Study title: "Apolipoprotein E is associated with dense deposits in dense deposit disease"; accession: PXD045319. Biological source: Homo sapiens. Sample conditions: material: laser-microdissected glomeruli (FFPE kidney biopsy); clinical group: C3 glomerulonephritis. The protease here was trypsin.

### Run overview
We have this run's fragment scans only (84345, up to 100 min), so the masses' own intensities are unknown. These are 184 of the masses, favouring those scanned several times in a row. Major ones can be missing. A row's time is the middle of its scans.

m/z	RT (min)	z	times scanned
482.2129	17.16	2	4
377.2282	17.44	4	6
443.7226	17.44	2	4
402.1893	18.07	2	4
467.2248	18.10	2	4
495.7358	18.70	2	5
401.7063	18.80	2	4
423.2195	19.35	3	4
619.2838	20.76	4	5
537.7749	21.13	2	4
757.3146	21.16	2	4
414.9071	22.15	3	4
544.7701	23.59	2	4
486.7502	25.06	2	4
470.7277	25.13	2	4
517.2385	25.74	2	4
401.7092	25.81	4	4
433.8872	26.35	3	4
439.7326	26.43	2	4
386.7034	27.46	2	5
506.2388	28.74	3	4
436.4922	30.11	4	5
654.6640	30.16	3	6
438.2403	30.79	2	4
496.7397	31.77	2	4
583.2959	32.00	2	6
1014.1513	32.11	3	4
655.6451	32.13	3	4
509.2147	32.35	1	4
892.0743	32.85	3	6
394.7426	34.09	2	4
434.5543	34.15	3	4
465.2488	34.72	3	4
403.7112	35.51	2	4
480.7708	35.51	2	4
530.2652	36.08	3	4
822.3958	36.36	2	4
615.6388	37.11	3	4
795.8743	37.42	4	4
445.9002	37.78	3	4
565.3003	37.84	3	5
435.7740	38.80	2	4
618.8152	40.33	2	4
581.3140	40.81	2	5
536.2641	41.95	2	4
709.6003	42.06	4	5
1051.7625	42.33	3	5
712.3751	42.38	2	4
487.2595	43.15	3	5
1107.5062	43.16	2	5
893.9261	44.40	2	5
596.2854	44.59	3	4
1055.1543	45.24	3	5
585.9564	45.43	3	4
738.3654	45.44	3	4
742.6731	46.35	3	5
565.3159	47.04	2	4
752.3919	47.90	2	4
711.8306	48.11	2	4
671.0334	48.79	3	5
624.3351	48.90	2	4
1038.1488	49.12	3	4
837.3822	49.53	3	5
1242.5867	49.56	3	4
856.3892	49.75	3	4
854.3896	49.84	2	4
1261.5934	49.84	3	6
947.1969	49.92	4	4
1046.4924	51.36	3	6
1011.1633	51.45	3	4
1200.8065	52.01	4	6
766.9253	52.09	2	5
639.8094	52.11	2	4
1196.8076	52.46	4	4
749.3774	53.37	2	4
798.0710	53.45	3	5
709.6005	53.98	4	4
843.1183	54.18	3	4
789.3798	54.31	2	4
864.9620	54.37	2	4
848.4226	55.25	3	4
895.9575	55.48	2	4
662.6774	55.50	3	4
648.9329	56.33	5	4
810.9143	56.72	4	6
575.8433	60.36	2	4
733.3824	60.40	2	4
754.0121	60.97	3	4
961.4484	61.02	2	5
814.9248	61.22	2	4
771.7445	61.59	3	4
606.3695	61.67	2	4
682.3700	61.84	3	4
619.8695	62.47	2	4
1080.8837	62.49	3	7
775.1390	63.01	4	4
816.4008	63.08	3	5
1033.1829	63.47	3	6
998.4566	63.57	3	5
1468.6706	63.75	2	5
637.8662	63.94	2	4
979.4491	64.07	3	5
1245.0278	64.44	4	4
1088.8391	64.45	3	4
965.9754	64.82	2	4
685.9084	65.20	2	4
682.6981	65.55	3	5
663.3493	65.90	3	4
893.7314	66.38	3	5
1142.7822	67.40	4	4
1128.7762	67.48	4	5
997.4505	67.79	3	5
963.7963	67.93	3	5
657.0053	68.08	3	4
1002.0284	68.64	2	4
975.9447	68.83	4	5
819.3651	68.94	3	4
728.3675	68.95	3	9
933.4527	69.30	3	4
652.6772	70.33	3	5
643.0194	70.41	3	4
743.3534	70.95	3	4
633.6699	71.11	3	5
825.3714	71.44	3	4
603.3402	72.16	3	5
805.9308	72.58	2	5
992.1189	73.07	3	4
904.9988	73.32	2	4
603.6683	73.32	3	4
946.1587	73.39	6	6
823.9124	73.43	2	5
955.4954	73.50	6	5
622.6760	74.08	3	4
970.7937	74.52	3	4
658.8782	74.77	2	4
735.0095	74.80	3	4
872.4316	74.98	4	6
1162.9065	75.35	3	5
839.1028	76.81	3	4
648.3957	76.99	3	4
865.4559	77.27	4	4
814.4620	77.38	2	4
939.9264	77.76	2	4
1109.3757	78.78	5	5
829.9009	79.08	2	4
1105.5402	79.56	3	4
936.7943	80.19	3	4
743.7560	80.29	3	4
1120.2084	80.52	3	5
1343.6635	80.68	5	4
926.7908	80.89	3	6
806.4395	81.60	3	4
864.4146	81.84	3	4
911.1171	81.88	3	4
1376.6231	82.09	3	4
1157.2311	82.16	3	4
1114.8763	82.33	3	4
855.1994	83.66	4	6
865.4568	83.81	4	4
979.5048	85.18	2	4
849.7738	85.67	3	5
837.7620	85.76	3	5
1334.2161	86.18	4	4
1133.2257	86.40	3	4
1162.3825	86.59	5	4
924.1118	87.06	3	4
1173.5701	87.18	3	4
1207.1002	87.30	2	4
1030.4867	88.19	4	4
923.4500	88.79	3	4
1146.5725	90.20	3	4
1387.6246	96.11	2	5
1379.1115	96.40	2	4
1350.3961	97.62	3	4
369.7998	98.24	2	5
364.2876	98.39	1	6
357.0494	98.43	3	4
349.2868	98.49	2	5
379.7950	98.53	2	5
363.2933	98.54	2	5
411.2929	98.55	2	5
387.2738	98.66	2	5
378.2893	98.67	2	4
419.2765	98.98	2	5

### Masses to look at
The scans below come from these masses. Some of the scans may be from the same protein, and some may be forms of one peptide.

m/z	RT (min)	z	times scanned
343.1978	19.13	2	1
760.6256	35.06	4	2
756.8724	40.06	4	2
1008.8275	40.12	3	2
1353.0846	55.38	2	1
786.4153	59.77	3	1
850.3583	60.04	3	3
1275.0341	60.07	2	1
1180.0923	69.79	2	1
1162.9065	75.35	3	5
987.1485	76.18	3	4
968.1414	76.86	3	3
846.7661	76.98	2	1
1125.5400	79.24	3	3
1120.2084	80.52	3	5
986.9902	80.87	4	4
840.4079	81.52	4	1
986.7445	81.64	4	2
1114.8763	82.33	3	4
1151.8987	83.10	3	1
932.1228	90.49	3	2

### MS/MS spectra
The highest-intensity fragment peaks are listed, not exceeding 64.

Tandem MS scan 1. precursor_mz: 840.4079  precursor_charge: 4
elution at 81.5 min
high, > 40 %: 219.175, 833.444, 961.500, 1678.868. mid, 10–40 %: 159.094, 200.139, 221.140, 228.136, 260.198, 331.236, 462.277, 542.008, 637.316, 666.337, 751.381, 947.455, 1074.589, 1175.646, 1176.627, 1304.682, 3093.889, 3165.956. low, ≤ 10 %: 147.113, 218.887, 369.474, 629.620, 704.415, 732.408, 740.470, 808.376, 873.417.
Explained peaks:
- 147.11: y1
- 200.14: a2
- 228.14: b2
- 260.20: y2
- 331.24: y3
- 462.28: y4
- 704.42: y6
- 808.38: b14-NH3 2+
- 833.44: y7
- 873.42: b15-H2O 2+
- 961.50: y8
- 1074.59: y9
- 1175.65: y10
- 1304.68: y11
Match: QVLDNLTM(ox)EKSDLEMQYETLQEELMALK (possible, 45%); QVLDNLTMEKSDLEM(ox)QYETLQEELMALK (possible, 45%)

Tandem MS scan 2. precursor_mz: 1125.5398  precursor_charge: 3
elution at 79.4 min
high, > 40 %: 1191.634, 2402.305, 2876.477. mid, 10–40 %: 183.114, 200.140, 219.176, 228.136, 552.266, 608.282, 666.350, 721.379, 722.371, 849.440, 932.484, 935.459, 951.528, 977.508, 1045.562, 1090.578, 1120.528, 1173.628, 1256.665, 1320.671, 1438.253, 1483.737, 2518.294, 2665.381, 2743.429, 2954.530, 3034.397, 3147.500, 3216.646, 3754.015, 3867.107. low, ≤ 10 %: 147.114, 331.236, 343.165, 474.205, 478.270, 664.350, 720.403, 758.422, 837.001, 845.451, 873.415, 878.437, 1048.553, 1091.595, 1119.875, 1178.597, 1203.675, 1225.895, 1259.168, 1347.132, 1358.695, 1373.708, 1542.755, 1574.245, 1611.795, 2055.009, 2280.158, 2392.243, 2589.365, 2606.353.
Explained peaks:
- 147.11: y1
- 200.14: a2
- 228.14: b2
- 331.24: y3
- 343.17: int. LDN
- 478.27: y4
- 666.35: b6-NH3
- 720.40: y6
- 849.44: y7
- 873.42: b15-H2O 2+
- 977.51: y8
- 1090.58: y9
- 1119.88: precursor-NH3 3+
- 1173.63: y10-H2O
- 1191.63: y10
- 1320.67: y11
- 1483.74: y12
- 1574.25: y26 2+
- 1611.80: y13
- 3034.40: y25
- 3147.50: y26
Match: QVLDNLTM(ox)EKSDLEMQYETLQEELM(ox)ALK (possible, 50%); QVLDNLTMEKSDLEM(ox)QYETLQEELM(ox)ALK (unlikely, 35%)

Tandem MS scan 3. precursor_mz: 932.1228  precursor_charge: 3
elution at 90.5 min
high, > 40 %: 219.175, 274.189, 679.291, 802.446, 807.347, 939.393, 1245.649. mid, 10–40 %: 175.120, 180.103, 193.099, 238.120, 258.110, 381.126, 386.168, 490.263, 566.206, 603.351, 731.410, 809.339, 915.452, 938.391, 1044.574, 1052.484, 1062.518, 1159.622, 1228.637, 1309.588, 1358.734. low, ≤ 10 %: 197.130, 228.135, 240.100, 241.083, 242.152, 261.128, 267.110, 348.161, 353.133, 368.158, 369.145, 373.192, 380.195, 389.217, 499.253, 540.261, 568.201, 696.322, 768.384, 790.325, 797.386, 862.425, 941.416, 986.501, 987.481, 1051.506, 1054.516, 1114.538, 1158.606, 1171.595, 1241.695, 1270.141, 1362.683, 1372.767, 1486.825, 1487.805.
Explained peaks:
- 175.12: y1
- 193.10: a1
- 228.14: int. NL
- 240.10: int. QE-H2O
- 242.15: int. QL
- 258.11: int. QE
- 274.19: y2
- 353.13: a2
- 368.16: int. QEQ-H2O
- 373.19: int. LQM
- 381.13: b2
- 386.17: int. QEQ
- 389.22: y3
- 490.26: y4
- 499.25: int. IQEQ
- 566.21: b4
- 603.35: y5
- 679.29: b5
- 731.41: y6
- 790.33: b6-NH3
- 802.45: y7
- 807.35: b6
- 938.39: b7
- 1044.57: y9
- 1158.61: y10
- 1245.65: y11
- 1358.73: y12
Match: (cam)-YC(cam)GQLQMIQEQISNLEAQITDVR (likely, 75%)

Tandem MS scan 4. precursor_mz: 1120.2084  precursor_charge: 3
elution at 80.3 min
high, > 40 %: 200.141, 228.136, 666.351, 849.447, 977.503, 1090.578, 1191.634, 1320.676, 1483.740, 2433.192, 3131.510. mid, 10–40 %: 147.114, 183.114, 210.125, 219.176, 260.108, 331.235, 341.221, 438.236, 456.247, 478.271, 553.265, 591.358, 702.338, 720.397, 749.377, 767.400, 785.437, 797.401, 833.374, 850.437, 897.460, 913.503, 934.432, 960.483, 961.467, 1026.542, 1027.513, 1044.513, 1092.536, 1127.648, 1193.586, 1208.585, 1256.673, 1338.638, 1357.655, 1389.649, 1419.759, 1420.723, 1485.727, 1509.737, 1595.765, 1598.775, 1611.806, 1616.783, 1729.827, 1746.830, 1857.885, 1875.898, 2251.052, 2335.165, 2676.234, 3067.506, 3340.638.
Explained peaks:
- 147.11: y1
- 200.14: a2
- 210.13: b2-H2O
- 228.14: b2
- 260.11: int. MQ
- 331.24: y3
- 341.22: b3
- 438.24: b4-H2O
- 456.25: b4
- 478.27: y4
- 553.27: b5-NH3
- 591.36: y5
- 666.35: b6-NH3
- 720.40: y6
- 767.40: b7-NH3
- 797.40: y13-H2O 2+
- 849.45: y7
- 897.46: b8-H2O
- 913.50: y8-CH4SO
- 960.48: y8-NH3
- 977.50: y8
- 1044.51: b9
- 1090.58: y9
- 1191.63: y10
- 1256.67: y11-CH4SO
- 1320.68: y11
- 1338.64: y22 2+
- 1357.66: b12-NH3
- 1483.74: y12
- 1509.74: y25 2+
- 1598.78: b14-H2O
- 1611.81: y13
- 1616.78: b14
- 1729.83: b15-H2O
- 1857.89: b16-H2O
- 1875.90: b16
- 2251.05: b19-H2O
- 2676.23: y22
- 3067.51: y26-CH4SO
- 3131.51: y26
Match: QVLDNLTMEKSDLEMQYETLQEELM(ox)ALK (confident, 99%)

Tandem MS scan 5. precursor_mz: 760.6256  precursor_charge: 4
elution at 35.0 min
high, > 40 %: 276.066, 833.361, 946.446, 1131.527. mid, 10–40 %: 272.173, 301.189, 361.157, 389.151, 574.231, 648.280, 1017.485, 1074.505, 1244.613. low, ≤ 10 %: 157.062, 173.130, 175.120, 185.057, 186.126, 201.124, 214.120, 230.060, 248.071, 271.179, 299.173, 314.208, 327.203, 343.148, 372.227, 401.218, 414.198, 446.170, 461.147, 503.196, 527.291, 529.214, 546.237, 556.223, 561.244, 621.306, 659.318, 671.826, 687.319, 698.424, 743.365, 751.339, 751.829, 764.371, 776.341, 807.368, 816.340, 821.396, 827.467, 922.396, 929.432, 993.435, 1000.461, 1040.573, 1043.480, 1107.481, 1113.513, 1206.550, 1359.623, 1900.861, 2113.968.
Explained peaks:
- 186.13: y2-H2O
- 301.19: y3
- 372.23: y4
- 621.31: b10 2+
- 671.83: b11 2+
- 698.42: y7
- 764.37: b13 2+
- 821.40: b14 2+
- 827.47: y8
- 1000.46: b8
- 1040.57: y10
- 1900.86: b17
- 2113.97: b19
Match: KNHKEEM(ox)SQLTGQNSGDVNVEINVAPGK (probable, 90%)
Probably co-isolated: C(cam)DIGGALGQSC(cam)EPR, charge 2, m/z 760.33; its peaks: y1 175.12, y2 272.17, b2 276.07, b3 389.15, y3 401.22, b4 446.17, b5 503.20, b6 574.23, y5 648.28, b7 687.32, y6 776.34, y7 833.36, y8 946.45, y9 1017.49, y10 1074.51, y11 1131.53, y12 1244.61

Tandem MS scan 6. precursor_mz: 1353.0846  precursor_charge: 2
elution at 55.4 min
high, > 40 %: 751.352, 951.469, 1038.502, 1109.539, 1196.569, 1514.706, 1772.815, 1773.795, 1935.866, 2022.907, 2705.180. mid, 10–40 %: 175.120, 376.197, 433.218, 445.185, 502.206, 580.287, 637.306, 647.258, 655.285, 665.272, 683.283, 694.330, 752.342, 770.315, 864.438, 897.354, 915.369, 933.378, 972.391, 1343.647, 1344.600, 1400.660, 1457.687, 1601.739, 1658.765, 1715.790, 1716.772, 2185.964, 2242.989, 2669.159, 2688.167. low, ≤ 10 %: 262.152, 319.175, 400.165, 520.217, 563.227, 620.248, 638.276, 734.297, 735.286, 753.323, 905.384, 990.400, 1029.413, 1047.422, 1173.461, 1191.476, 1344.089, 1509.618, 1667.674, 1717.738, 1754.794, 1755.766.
Explained peaks:
- 175.12: y1
- 262.15: y2
- 319.18: y3
- 376.20: y4
- 433.22: y5
- 445.19: b6-H2O
- 502.21: b7-H2O
- 520.22: b7
- 580.29: y6
- 637.31: y7
- 655.29: a8
- 665.27: b8-H2O
- 683.28: b8
- 694.33: y8
- 751.35: y9
- 770.32: b9
- 864.44: y10
- 905.38: a10
- 915.37: b10-H2O
- 933.38: b10
- 951.47: y11
- 972.39: b11-H2O
- 990.40: b11
- 1029.41: b12-H2O
- 1038.50: y12
- 1047.42: b12
- 1109.54: y13
- 1173.46: b14-H2O
- 1191.48: b14
- 1196.57: y14
- 1343.65: y15
- 1344.09: precursor-H2O 2+
- 1344.60: precursor-H2O 2+ M+1
- 1400.66: y16
- 1457.69: y17
- 1509.62: b18
- 1514.71: y18
- 1601.74: y19
- 1658.77: y20
- 1667.67: b20
- 1715.79: y21
- 1754.79: y22-H2O
- 1755.77: y22-NH3
- 1772.82: y22
- 1935.87: y23
- 2022.91: y24
- 2185.96: y25
- 2242.99: y26
- 2705.18: precursor
Match: GGGGSFGYSYGGGSGGGFSASSLGGGFGGGSR (confident, 99%)

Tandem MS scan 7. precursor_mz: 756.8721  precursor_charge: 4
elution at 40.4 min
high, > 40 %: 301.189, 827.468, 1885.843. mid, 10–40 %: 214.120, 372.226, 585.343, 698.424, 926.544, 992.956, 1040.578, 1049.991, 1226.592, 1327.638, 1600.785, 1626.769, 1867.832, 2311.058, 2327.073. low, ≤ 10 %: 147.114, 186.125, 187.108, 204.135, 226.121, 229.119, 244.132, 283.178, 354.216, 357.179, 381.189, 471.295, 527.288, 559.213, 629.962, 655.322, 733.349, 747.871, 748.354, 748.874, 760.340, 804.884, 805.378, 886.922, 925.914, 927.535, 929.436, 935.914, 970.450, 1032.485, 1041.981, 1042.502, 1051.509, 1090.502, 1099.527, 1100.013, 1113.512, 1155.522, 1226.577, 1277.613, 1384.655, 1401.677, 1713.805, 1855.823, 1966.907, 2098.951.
Against scan 5, this peptide measures about 15.01 Da lighter. Recurring here: scan 5's y3, y4, y7, y8 and y10. Moved by the same mass: scan 5's b17 to 1885.84, b19 to 2098.95.
Explained peaks:
- 147.11: y1
- 186.13: y2-H2O
- 187.11: y2-NH3
- 204.14: y2
- 214.12: int. VN
- 226.12: b2-H2O
- 229.12: int. VE
- 244.13: b2
- 283.18: y3-H2O
- 301.19: y3
- 354.22: y4-H2O
- 357.18: int. EIN
- 372.23: y4
- 381.19: b3
- 471.30: y5
- 585.34: y6
- 655.32: b11-H2O 2+
- 698.42: y7
- 733.35: b20 3+
- 747.87: y15-H2O 2+
- 748.35: b13-NH3 2+
- 804.88: b14-H2O 2+
- 805.38: b14-NH3 2+
- 827.47: y8
- 926.54: y9
- 992.96: b18 2+
- 1040.58: y10
- 1049.99: b19 2+
- 1090.50: b20-H2O 2+
- 1099.53: b20 2+
- 1113.51: b9
- 1155.52: b21-NH3 2+
- 1226.58: b10
- 1277.61: b23 2+
- 1327.64: b11
- 1384.66: b12
- 1626.77: b14
- 1713.81: b15
- 1867.83: b17-H2O
- 1885.84: b17
- 1966.91: b18-H2O
- 2098.95: b19
- 2327.07: b21
Match: KN(deam)HKEEMSQLTGQNSGDVNVEINVAPGK (probable, 95%)

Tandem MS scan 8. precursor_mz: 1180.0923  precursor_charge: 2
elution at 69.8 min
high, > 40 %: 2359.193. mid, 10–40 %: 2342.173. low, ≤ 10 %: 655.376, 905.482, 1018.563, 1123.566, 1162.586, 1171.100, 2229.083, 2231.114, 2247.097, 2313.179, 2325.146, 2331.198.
Explained peaks:
- 1018.56: b9
- 1123.57: y20 2+
- 1171.10: precursor-H2O 2+
- 2229.08: y20-NH3
Match: LASYLDKVQALEEANND(-h2o)LENK (unlikely, 15%); LASYLDKVQALEEANNDLE(-h2o)NK (unlikely, 5%); LASYLDKVQALE(-h2o)EANNDLENK (unlikely, 5%); LASYLDKVQALEE(-h2o)ANNDLENK (unlikely, 5%)

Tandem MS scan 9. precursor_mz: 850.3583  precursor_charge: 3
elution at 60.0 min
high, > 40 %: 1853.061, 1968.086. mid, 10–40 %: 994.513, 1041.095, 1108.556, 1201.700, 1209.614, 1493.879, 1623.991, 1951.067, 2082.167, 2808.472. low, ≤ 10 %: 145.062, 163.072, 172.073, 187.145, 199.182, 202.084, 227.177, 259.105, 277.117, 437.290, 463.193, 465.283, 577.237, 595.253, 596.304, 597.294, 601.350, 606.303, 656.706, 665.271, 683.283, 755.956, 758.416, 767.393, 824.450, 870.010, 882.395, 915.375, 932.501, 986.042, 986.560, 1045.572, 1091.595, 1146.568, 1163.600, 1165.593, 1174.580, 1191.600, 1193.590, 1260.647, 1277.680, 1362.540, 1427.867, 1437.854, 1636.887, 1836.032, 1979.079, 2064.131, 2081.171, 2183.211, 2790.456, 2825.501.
Against scan 6, the neutral mass is about 156.10 Da lighter. Recurring here: scan 6's b8. Moved by the same mass: scan 6's y3 to 163.07 (y2 here), y5 to 277.12 (y4 here), y9 to 595.25 (y8 here), y12 to 882.40 (y11 here).
Explained peaks:
- 145.06: y2-H2O
- 163.07: y2
- 172.07: b3
- 202.08: y3-H2O
- 259.11: y4-H2O
- 277.12: y4
- 463.19: b6
- 577.24: y8-H2O
- 595.25: y8
- 665.27: b8-H2O
- 683.28: b8
- 882.40: y11
- 915.38: b10-H2O
- 1362.54: b17
Match: GGGGSFGYSYGGGSGGGFSASSLGGGFGGGS (probable, 90%)

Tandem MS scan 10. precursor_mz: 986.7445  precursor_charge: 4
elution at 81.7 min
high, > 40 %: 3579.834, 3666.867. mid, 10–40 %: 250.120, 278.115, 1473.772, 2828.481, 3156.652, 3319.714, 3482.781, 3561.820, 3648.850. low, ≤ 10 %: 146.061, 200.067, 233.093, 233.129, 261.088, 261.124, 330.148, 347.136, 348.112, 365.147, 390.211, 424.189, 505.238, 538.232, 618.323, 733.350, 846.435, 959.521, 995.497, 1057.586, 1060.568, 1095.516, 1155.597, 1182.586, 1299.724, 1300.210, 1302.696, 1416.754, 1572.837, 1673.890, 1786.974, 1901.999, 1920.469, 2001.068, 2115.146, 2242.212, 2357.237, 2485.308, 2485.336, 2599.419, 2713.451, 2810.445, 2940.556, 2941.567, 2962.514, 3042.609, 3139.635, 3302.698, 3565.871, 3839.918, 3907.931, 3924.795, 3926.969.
Explained peaks:
- 233.13: int. PY-CO
- 250.12: a2
- 261.09: b2-NH3
- 261.12: int. PY
- 278.12: b2
- 347.14: b3-H2O
- 365.15: b3
- 390.21: y3
- 424.19: int. PYY
- 505.24: y4
- 538.23: int. PYYN
- 618.32: y5
- 733.35: y6
- 846.44: y7
- 959.52: y8
- 1057.59: y19 2+
- 1060.57: y9
- 1299.72: y23 2+
- 1302.70: y11
- 1416.75: y12
- 1473.77: y13
- 1572.84: y14
- 1673.89: y15
- 1786.97: y16
- 1902.00: y17
- 2001.07: y18
- 2242.21: y20
- 2357.24: y21
- 2485.34: y22
- 2713.45: y24
- 2810.45: y25-H2O
- 2828.48: y25
- 2941.57: y26
- 3042.61: y27
- 3139.64: y28-NH3
- 3156.65: y28
- 3302.70: y29-NH3
- 3319.71: y29
- 3482.78: y30
- 3561.82: y31-H2O
- 3579.83: y31
- 3648.85: y32-H2O
- 3666.87: y32
Match: NYSPYYNTIDDLKDQIVDLTVGNNKTLLDIDNTR (confident, 99%)

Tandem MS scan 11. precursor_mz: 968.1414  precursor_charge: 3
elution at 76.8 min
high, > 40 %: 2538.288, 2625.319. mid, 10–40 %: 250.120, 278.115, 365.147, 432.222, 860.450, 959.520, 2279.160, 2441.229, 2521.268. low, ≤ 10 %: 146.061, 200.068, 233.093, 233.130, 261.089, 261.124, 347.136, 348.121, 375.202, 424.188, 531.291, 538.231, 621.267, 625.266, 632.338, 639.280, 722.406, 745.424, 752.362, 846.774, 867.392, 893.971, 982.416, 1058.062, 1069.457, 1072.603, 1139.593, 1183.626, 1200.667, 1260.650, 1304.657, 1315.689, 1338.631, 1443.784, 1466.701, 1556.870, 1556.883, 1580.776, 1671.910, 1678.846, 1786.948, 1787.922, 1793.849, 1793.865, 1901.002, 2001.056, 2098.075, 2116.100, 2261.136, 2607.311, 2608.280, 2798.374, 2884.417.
Against scan 10, the neutral mass is about 1041.55 Da lighter. The peaks in common include scan 10's b2 and b3. Shifted by that mass: that scan's y12 to 375.20 (y3 here), y13 to 432.22 (y4 here), y14 to 531.29 (y5 here), y15 to 632.34 (y6 here), y16 to 745.42 (y7 here).
Explained peaks:
- 233.13: int. PY-CO
- 250.12: a2
- 261.09: b2-NH3
- 261.12: int. PY
- 278.12: b2
- 347.14: b3-H2O
- 348.12: b3-NH3
- 365.15: b3
- 375.20: y3
- 424.19: int. PYY
- 432.22: y4
- 531.29: y5
- 538.23: int. PYYN
- 625.27: b5
- 632.34: y6
- 639.28: int. PYYNT
- 745.42: y7
- 752.36: int. PYYNTI
- 860.45: y8
- 893.97: y16 2+
- 959.52: y9
- 1058.06: y19 2+
- 1072.60: y10
- 1139.59: y20 2+
- 1183.63: y11-NH3
- 1200.67: y11
- 1260.65: y22-H2O 2+
- 1304.66: y23-NH3 2+
- 1315.69: y12
- 1443.78: y13
- 1556.87: y14
- 1671.91: y15
- 2001.06: y18
- 2098.08: y19-NH3
- 2261.14: y20-NH3
- 2441.23: y21
- 2521.27: y22-NH3
- 2538.29: y22
- 2607.31: y23-H2O
- 2608.28: y23-NH3
- 2625.32: y23
Match: NYSPYYNTIDDLKDQIVDLTVGNNK (confident, 99%)

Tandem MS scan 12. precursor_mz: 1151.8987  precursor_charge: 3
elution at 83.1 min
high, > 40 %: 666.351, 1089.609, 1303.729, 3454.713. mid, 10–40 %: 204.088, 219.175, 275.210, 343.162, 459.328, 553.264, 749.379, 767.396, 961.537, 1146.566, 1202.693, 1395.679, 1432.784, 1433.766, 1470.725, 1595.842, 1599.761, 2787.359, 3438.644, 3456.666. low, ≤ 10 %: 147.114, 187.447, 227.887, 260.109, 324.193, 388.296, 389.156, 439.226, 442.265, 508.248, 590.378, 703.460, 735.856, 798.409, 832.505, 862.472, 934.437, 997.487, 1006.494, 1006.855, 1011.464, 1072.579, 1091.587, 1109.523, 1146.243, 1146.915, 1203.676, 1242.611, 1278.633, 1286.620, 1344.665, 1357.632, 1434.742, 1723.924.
Explained peaks:
- 147.11: y1
- 260.11: int. MQ
- 275.21: y2
- 324.19: b3
- 343.16: int. LDN
- 388.30: y3
- 439.23: b4
- 459.33: y4
- 553.26: b5
- 590.38: y5
- 666.35: b6
- 703.46: y6
- 735.86: b13 2+
- 749.38: b7-H2O
- 767.40: b7
- 798.41: y13 2+
- 832.51: y7
- 862.47: y14 2+
- 961.54: y8
- 1011.46: b17 2+
- 1072.58: y9-NH3
- 1089.61: y9
- 1146.24: precursor-NH3 3+
- 1202.69: y10
- 1242.61: b11
- 1278.63: y21 2+
- 1303.73: y11
- 1357.63: b12
- 1432.78: y12
- 1470.73: b13
- 1595.84: y13
- 1599.76: b14
- 1723.92: y14
Match: (pyro)-QVLDNLTMEKSDLEMQYETLQEELMALKK (confident, 99%)

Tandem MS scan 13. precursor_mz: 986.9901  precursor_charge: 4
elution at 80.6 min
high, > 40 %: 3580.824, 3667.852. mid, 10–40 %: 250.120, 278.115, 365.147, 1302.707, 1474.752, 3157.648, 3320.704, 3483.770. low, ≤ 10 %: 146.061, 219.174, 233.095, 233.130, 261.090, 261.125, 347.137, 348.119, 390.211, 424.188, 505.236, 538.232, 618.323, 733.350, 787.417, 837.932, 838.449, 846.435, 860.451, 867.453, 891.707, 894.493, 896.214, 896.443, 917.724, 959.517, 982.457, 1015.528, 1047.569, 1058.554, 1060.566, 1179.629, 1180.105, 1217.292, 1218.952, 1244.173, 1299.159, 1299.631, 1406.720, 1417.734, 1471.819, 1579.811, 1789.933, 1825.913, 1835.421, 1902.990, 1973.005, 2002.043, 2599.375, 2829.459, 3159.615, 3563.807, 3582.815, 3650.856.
Relative to scan 10, this peptide measures about 0.98 Da heavier. The peaks in common include that scan's y3, y4, y5, y6, y7, y8, y9 and y11. Moved by the same mass: that scan's y12 to 1417.73, y13 to 1474.75, y17 to 1902.99, y18 to 2002.04, y25 to 2829.46.
Explained peaks:
- 233.13: int. PY-CO
- 250.12: a2
- 261.09: b2-NH3
- 261.13: int. PY
- 278.12: b2
- 347.14: b3-H2O
- 348.12: b3-NH3
- 365.15: b3
- 390.21: y3
- 424.19: int. PYY
- 505.24: y4
- 538.23: int. PYYN
- 618.32: y5
- 733.35: y6
- 787.42: y14 2+
- 837.93: y15 2+
- 846.44: y7
- 894.49: y16 2+
- 917.72: y32 4+
- 959.52: y8
- 1060.57: y9
- 1179.63: y21 2+
- 1302.71: y11
- 1406.72: y25-NH3 2+
- 1417.73: y12
- 1474.75: y13
- 1825.91: y32-NH3 2+
- 1835.42: b32 2+
- 1902.99: y17
- 2002.04: y18
- 2599.38: y23
- 2829.46: y25
- 3157.65: y28
- 3320.70: y29
- 3483.77: y30
- 3563.81: y31-NH3
- 3580.82: y31
- 3650.86: y32-NH3
- 3667.85: y32
Match: NYSPYYNTIDDLKDQIVDLTVGN(deam)NKTLLDIDNTR (probable, 90%); NYSPYYNTIDDLKDQIVDLTVGNN(deam)KTLLDIDNTR (unlikely, 10%)

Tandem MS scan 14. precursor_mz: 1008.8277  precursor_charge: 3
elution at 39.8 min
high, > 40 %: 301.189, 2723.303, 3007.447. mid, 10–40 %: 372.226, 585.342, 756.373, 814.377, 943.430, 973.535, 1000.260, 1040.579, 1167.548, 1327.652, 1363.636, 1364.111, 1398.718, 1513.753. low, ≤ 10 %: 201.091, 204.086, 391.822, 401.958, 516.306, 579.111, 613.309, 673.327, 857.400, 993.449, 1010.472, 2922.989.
Same neutral mass as scan 7, in a different charge state. A modification may sit on another residue here, which would move the fragments between the two sites. Shared peaks include that scan's y3, y4, y6 and y10.
Explained peaks:
- 301.19: y3
- 372.23: y4
- 585.34: y6
- 613.31: b10 2+
- 756.37: b13 2+
- 857.40: b15 2+
- 943.43: b17 2+
- 1040.58: y10
- 1398.72: y14
- 1513.75: y15
Match: KNHKEEMSQLTGQN(deam)SGDVNVEINVAPGK (probable, 85%)

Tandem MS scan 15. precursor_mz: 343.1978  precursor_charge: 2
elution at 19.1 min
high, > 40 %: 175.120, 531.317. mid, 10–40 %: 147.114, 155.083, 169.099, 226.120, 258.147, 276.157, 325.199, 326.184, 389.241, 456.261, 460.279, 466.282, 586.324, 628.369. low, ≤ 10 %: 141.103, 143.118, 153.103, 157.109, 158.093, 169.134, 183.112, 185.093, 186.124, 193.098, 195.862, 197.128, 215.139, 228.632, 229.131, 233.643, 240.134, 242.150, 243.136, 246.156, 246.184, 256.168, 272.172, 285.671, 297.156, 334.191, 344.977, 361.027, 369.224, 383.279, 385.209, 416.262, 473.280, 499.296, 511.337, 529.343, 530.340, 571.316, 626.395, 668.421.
Explained peaks:
- 147.11: y1
- 155.08: b2
- 226.12: b3
- 240.13: int. PAA
- 256.17: int. AAI
- 258.15: y2-H2O
- 276.16: y2
- 297.16: b4
- 334.19: precursor-H2O 2+
- 385.21: int. AAIQ(deam)
- 389.24: y3
- 460.28: y4
- 531.32: y5
- 628.37: y6
Match: GPAAIQ(deam)K (confident, 99%)

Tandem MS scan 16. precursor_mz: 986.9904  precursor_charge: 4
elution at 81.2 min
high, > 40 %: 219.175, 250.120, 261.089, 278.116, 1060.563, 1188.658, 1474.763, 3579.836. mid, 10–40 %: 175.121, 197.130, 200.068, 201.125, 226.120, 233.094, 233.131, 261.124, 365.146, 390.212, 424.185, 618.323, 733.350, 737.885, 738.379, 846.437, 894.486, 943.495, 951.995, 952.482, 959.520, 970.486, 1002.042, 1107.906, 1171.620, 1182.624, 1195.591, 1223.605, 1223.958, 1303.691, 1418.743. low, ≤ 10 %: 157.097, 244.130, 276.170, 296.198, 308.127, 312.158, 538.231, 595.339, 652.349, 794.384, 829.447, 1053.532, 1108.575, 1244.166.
The same precursor as scan 13. A modification may sit on another residue here, which would move the fragments between the two sites. Shared peaks include that scan's y3, y5, y6, y7, y8, y9, y13 and y16 2+.
Explained peaks:
- 157.10: int. VG
- 175.12: y1
- 201.13: int. TV
- 233.13: int. PY-CO
- 244.13: int. KD
- 250.12: a2
- 261.09: b2-NH3
- 261.12: int. PY
- 276.17: y2
- 278.12: b2
- 365.15: b3
- 390.21: y3
- 538.23: int. PYYN
- 618.32: y5
- 652.35: y11 2+
- 733.35: y6
- 737.89: y13 2+
- 794.38: b13 2+
- 829.45: y22 3+
- 846.44: y7
- 894.49: y16 2+
- 943.50: y17-NH3 2+
- 952.00: y17 2+
- 959.52: y8
- 1060.56: y9
- 1171.62: y10-NH3
- 1188.66: y10
- 1223.96: b32 3+
- 1303.69: y11
- 1474.76: y13
Match: NYSPYYNTIDDLKDQIVDLTVGNN(deam)KTLLDIDNTR (confident, 98%)

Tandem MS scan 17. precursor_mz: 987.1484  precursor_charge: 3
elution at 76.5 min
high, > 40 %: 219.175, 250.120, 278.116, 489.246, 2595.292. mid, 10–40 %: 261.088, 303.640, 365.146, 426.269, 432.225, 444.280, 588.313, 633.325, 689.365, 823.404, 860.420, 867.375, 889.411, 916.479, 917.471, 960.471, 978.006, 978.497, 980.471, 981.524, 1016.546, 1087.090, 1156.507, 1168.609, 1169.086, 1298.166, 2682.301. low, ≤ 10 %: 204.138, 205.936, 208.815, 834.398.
Explained peaks: -
Match: unknown

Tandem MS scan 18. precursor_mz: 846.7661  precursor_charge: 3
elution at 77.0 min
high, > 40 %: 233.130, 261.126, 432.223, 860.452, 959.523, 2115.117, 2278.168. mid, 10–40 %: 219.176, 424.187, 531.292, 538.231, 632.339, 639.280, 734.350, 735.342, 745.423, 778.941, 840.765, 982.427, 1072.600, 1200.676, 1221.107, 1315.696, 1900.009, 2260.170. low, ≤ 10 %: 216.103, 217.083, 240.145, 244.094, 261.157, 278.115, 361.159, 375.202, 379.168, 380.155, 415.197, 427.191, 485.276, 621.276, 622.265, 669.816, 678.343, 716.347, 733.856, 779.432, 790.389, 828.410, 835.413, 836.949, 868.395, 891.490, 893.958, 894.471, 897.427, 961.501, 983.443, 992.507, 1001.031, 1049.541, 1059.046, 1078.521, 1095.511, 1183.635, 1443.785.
Against scan 11, this peptide measures about 364.13 Da lighter. The peaks in common include that scan's y7, y8, y9, y10, y11, y12, y13 and y16 2+.
Explained peaks:
- 233.13: a2
- 244.09: int. DQ
- 261.13: b2
- 261.16: y2
- 278.12: int. YN
- 375.20: y3
- 415.20: y4-NH3
- 424.19: b3
- 432.22: y4
- 485.28: int. LKDQ
- 531.29: y5
- 538.23: b4
- 621.28: b5-H2O
- 632.34: y6
- 639.28: b5
- 669.82: b11 2+
- 733.86: b12 2+
- 734.35: b6-H2O
- 735.34: b6-NH3
- 745.42: y7
- 778.94: y14 2+
- 790.39: b13 2+
- 840.77: precursor-H2O 3+
- 860.45: y8
- 893.96: y16 2+
- 897.43: b15 2+
- 959.52: y9
- 982.43: b8
- 992.51: y18-NH3 2+
- 1001.03: y18 2+
- 1049.54: y19-NH3 2+
- 1072.60: y10
- 1095.51: b9
- 1183.64: y11-NH3
- 1200.68: y11
- 1221.11: y21 2+
- 1315.70: y12
- 1443.79: y13
- 1900.01: y17
- 2115.12: y19
- 2260.17: y20-H2O
- 2278.17: b20
Match: PYYNTIDDLKDQIVDLTVGNNK (confident, 99%)

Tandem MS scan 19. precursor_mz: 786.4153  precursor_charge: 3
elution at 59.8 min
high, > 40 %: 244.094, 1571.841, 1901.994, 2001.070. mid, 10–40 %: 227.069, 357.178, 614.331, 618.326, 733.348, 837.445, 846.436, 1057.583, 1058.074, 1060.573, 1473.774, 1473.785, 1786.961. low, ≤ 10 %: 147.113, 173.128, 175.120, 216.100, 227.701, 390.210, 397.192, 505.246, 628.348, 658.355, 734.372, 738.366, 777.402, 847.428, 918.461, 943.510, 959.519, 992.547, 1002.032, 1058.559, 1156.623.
Relative to scan 10, this peptide measures about 1586.72 Da lighter. Recurring here: that scan's y7, y8, y9, y13, y16, y17, y18 and y19 2+.
Explained peaks:
- 175.12: y1
- 216.10: a2
- 227.07: b2-NH3
- 244.09: b2
- 357.18: b3
- 390.21: y3
- 505.25: y4
- 618.33: y5
- 733.35: y6
- 837.45: y15 2+
- 846.44: y7
- 959.52: y8
- 1057.58: y19 2+
- 1060.57: y9
- 1473.77: y13
- 1786.96: y16
- 1901.99: y17
- 2001.07: y18
Match: DQIVDLTVGNNKTLLDIDNTR (confident, 99%)

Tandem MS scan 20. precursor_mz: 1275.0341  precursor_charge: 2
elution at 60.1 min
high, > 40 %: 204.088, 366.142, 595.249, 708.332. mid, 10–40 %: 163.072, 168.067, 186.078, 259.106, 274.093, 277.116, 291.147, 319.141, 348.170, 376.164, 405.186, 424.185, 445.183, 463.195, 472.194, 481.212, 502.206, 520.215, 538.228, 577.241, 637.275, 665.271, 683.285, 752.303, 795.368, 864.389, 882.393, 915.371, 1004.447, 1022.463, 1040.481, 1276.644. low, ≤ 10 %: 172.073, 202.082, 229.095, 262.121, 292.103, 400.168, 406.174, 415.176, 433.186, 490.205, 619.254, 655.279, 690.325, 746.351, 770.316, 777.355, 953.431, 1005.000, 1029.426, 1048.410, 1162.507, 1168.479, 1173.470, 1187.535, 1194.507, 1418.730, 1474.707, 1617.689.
Same neutral mass as scan 9, in a different charge state and at about the same time. Shared peaks include scan 9's b3, b6, b8, y2, y4, y8 and y11.
Explained peaks:
- 163.07: y2
- 172.07: b3
- 202.08: y3-H2O
- 229.10: b4
- 259.11: y4-H2O
- 262.12: int. GGF
- 277.12: y4
- 319.14: int. GGGF
- 406.17: y5-H2O
- 424.19: y5
- 445.18: b6-H2O
- 463.20: b6
- 481.21: y6
- 502.21: b7-H2O
- 520.22: b7
- 538.23: y7
- 577.24: y8-H2O
- 595.25: y8
- 665.27: b8-H2O
- 683.29: b8
- 690.33: y9-H2O
- 708.33: y9
- 752.30: b9-H2O
- 770.32: b9
- 777.36: y10-H2O
- 795.37: y10
- 864.39: y11-H2O
- 882.39: y11
- 915.37: b10-H2O
- 953.43: y12
- 1022.46: y13-H2O
- 1029.43: b12-H2O
- 1040.48: y13
- 1173.47: b14-H2O
- 1187.54: y14
Match: GGGGSFGYSYGGGSGGGFSASSLGGGFGGGS (confident, 99%)

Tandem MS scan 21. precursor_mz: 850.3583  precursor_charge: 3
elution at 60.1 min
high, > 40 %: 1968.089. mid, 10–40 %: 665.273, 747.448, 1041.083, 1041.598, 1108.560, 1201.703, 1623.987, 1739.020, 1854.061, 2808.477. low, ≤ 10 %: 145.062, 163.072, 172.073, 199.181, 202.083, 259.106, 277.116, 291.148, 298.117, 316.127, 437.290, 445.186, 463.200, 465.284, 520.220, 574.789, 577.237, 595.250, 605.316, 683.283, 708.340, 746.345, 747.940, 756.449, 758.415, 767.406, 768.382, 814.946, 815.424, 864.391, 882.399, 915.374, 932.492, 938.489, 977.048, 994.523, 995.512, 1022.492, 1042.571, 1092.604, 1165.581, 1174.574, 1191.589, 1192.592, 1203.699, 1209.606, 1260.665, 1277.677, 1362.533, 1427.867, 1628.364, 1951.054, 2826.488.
Same precursor as scan 9 and at about the same time. Recurring here: scan 9's b3, b6, b8, b17, y2, y4, y8 and y11.
Explained peaks:
- 145.06: y2-H2O
- 163.07: y2
- 172.07: b3
- 202.08: y3-H2O
- 259.11: y4-H2O
- 277.12: y4
- 298.12: b5-H2O
- 316.13: b5
- 445.19: b6-H2O
- 463.20: b6
- 520.22: b7
- 577.24: y8-H2O
- 595.25: y8
- 665.27: b8-H2O
- 683.28: b8
- 708.34: y9
- 864.39: y11-H2O
- 882.40: y11
- 915.37: b10-H2O
- 1362.53: b17
Match: GGGGSFGYSYGGGSGGGFSASSLGGGFGGGS (probable, 90%)

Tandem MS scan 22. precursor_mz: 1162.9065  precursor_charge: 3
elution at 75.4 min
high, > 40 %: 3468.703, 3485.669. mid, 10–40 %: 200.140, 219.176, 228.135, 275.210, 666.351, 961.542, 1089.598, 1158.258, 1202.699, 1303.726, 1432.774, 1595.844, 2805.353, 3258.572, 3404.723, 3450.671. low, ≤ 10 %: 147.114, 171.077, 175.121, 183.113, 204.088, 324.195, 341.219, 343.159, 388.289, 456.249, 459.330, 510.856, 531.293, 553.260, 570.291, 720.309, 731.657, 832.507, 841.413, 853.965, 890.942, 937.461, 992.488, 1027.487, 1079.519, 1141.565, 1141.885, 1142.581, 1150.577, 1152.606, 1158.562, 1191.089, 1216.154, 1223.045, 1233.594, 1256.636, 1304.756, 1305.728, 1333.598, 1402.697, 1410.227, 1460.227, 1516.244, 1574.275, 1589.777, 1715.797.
Against scan 4, this peptide measures about 128.09 Da heavier. Recurring here: that scan's b2, b3, b4 and y1. Moved by the same mass, divided by the ion's charge: that scan's y3 to 459.33 (y4 here), y22 2+ to 1402.70 (y23 2+ here).
Explained peaks:
- 147.11: y1
- 200.14: a2
- 228.14: b2
- 275.21: y2
- 324.20: b3-NH3
- 341.22: b3
- 388.29: y3
- 456.25: b4
- 459.33: y4
- 553.26: b5-NH3
- 570.29: b5
- 666.35: b6-NH3
- 832.51: y7
- 961.54: y8
- 992.49: y16 2+
- 1089.60: y9
- 1141.57: y19-NH3 2+
- 1202.70: y10
- 1303.73: y11
- 1402.70: y23 2+
- 1432.77: y12
- 1516.24: y25 2+
- 1595.84: y13
Match: QVLDNLTM(ox)EKSDLEMQYETLQEELMALKK (possible, 50%); QVLDNLTMEKSDLEM(ox)QYETLQEELMALKK (possible, 45%)

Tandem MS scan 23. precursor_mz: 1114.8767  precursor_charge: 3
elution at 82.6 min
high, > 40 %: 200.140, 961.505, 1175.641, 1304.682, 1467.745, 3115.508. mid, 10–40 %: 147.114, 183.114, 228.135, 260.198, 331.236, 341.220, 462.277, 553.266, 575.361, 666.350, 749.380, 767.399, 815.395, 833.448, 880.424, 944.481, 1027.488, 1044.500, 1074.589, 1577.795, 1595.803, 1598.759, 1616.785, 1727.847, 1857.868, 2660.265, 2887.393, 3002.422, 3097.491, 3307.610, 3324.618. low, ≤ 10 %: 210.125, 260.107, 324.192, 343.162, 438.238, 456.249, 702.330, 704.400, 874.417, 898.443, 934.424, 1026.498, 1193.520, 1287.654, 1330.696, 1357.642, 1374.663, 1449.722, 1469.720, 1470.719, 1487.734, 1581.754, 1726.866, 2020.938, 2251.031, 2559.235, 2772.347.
Compared with scan 4, the neutral mass is about 16.00 Da lighter. The peaks in common include scan 4's b2, b3, b4, b9, b14, y1 and y3. Shifted by that mass: that scan's y4 to 462.28, y5 to 575.36, y6 to 704.40, y7 to 833.45, y8 to 961.51.
Explained peaks:
- 147.11: y1
- 200.14: a2
- 210.13: b2-H2O
- 228.14: b2
- 260.11: int. MQ
- 260.20: y2
- 324.19: b3-NH3
- 331.24: y3
- 341.22: b3
- 343.16: int. LDN
- 438.24: b4-H2O
- 456.25: b4
- 462.28: y4
- 553.27: b5-NH3
- 575.36: y5
- 666.35: b6-NH3
- 704.40: y6
- 767.40: b7-NH3
- 833.45: y7
- 874.42: b15 2+
- 898.44: b8-NH3
- 944.48: y8-NH3
- 961.51: y8
- 1026.50: b9-H2O
- 1027.49: b9-NH3
- 1044.50: b9
- 1074.59: y9
- 1175.64: y10
- 1287.65: y11-NH3
- 1304.68: y11
- 1357.64: b12-NH3
- 1374.66: b12
- 1467.75: y12
- 1470.72: b13-NH3
- 1577.80: y13-H2O
- 1595.80: y13
- 1598.76: b27 2+
- 1616.79: b14
- 1857.87: b16-H2O
- 2020.94: b17-H2O
- 2251.03: b19-H2O
- 2559.24: y21
- 2660.27: y22
- 2887.39: y24
- 3002.42: y25
- 3097.49: y26-H2O
- 3115.51: y26
Match: QVLDNLTMEKSDLEMQYETLQEELMALK (confident, 99%)

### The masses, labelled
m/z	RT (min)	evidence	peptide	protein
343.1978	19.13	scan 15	GPAAIQ(deam)K	KRT9 (or a close relative), a contaminant
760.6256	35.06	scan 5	KNHKEEM(ox)SQLTGQNSGDVNVEINVAPGK	KRT9 (or a close relative), a contaminant
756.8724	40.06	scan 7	KN(deam)HKEEMSQLTGQNSGDVNVEINVAPGK	KRT9 (or a close relative), a contaminant
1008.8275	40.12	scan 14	KNHKEEMSQLTGQN(deam)SGDVNVEINVAPGK	KRT9 (or a close relative), a contaminant
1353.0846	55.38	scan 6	GGGGSFGYSYGGGSGGGFSASSLGGGFGGGSR	KRT9 (or a close relative), a contaminant
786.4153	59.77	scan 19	DQIVDLTVGNNKTLLDIDNTR	KRT9 (or a close relative), a contaminant
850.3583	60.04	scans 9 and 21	GGGGSFGYSYGGGSGGGFSASSLGGGFGGGS	KRT9 (or a close relative), a contaminant
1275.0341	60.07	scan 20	GGGGSFGYSYGGGSGGGFSASSLGGGFGGGS	KRT9 (or a close relative), a contaminant
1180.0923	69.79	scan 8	LASYLDKVQALEEANND(-h2o)LENK (only a guess)	KRT9 (or a close relative), a contaminant, if the peptide is right
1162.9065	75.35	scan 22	QVLDNLTM(ox)EKSDLEMQYETLQEELMALKK (site uncertain)	KRT9 (or a close relative), a contaminant
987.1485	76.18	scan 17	unlabelled	-
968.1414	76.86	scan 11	NYSPYYNTIDDLKDQIVDLTVGNNK	KRT9 (or a close relative), a contaminant
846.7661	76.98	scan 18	PYYNTIDDLKDQIVDLTVGNNK	KRT9 (or a close relative), a contaminant
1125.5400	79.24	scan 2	QVLDNLTM(ox)EKSDLEMQYETLQEELM(ox)ALK (site uncertain)	KRT9 (or a close relative), a contaminant
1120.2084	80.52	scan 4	QVLDNLTMEKSDLEMQYETLQEELM(ox)ALK	KRT9 (or a close relative), a contaminant
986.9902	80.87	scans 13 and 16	NYSPYYNTIDDLKDQIVDLTVGNN(deam)KTLLDIDNTR	KRT9 (or a close relative), a contaminant
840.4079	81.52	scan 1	QVLDNLTM(ox)EKSDLEMQYETLQEELMALK (site uncertain)	KRT9 (or a close relative), a contaminant
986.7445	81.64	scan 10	NYSPYYNTIDDLKDQIVDLTVGNNKTLLDIDNTR	KRT9 (or a close relative), a contaminant
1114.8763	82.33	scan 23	QVLDNLTMEKSDLEMQYETLQEELMALK	KRT9 (or a close relative), a contaminant
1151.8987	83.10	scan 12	(pyro)-QVLDNLTMEKSDLEMQYETLQEELMALKK	KRT9 (or a close relative), a contaminant
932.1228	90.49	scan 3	(cam)-YC(cam)GQLQMIQEQISNLEAQITDVR (uncertain)	KRT9 (or a close relative), a contaminant, if the peptide is right

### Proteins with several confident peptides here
- Scans 1, 2, 4, 5, 6, 7, 9, 10, 11, 12, 13, 14, 15, 16, 18, 19, 20, 21, 22 and 23: 10 peptides of Keratin, type I cytoskeletal 9 (KRT9, P35527), a common contaminant. These scans cover residues 64-95, 193-233 and 262-317 of its 623 residues. Scans 3 and 8 may belong here too.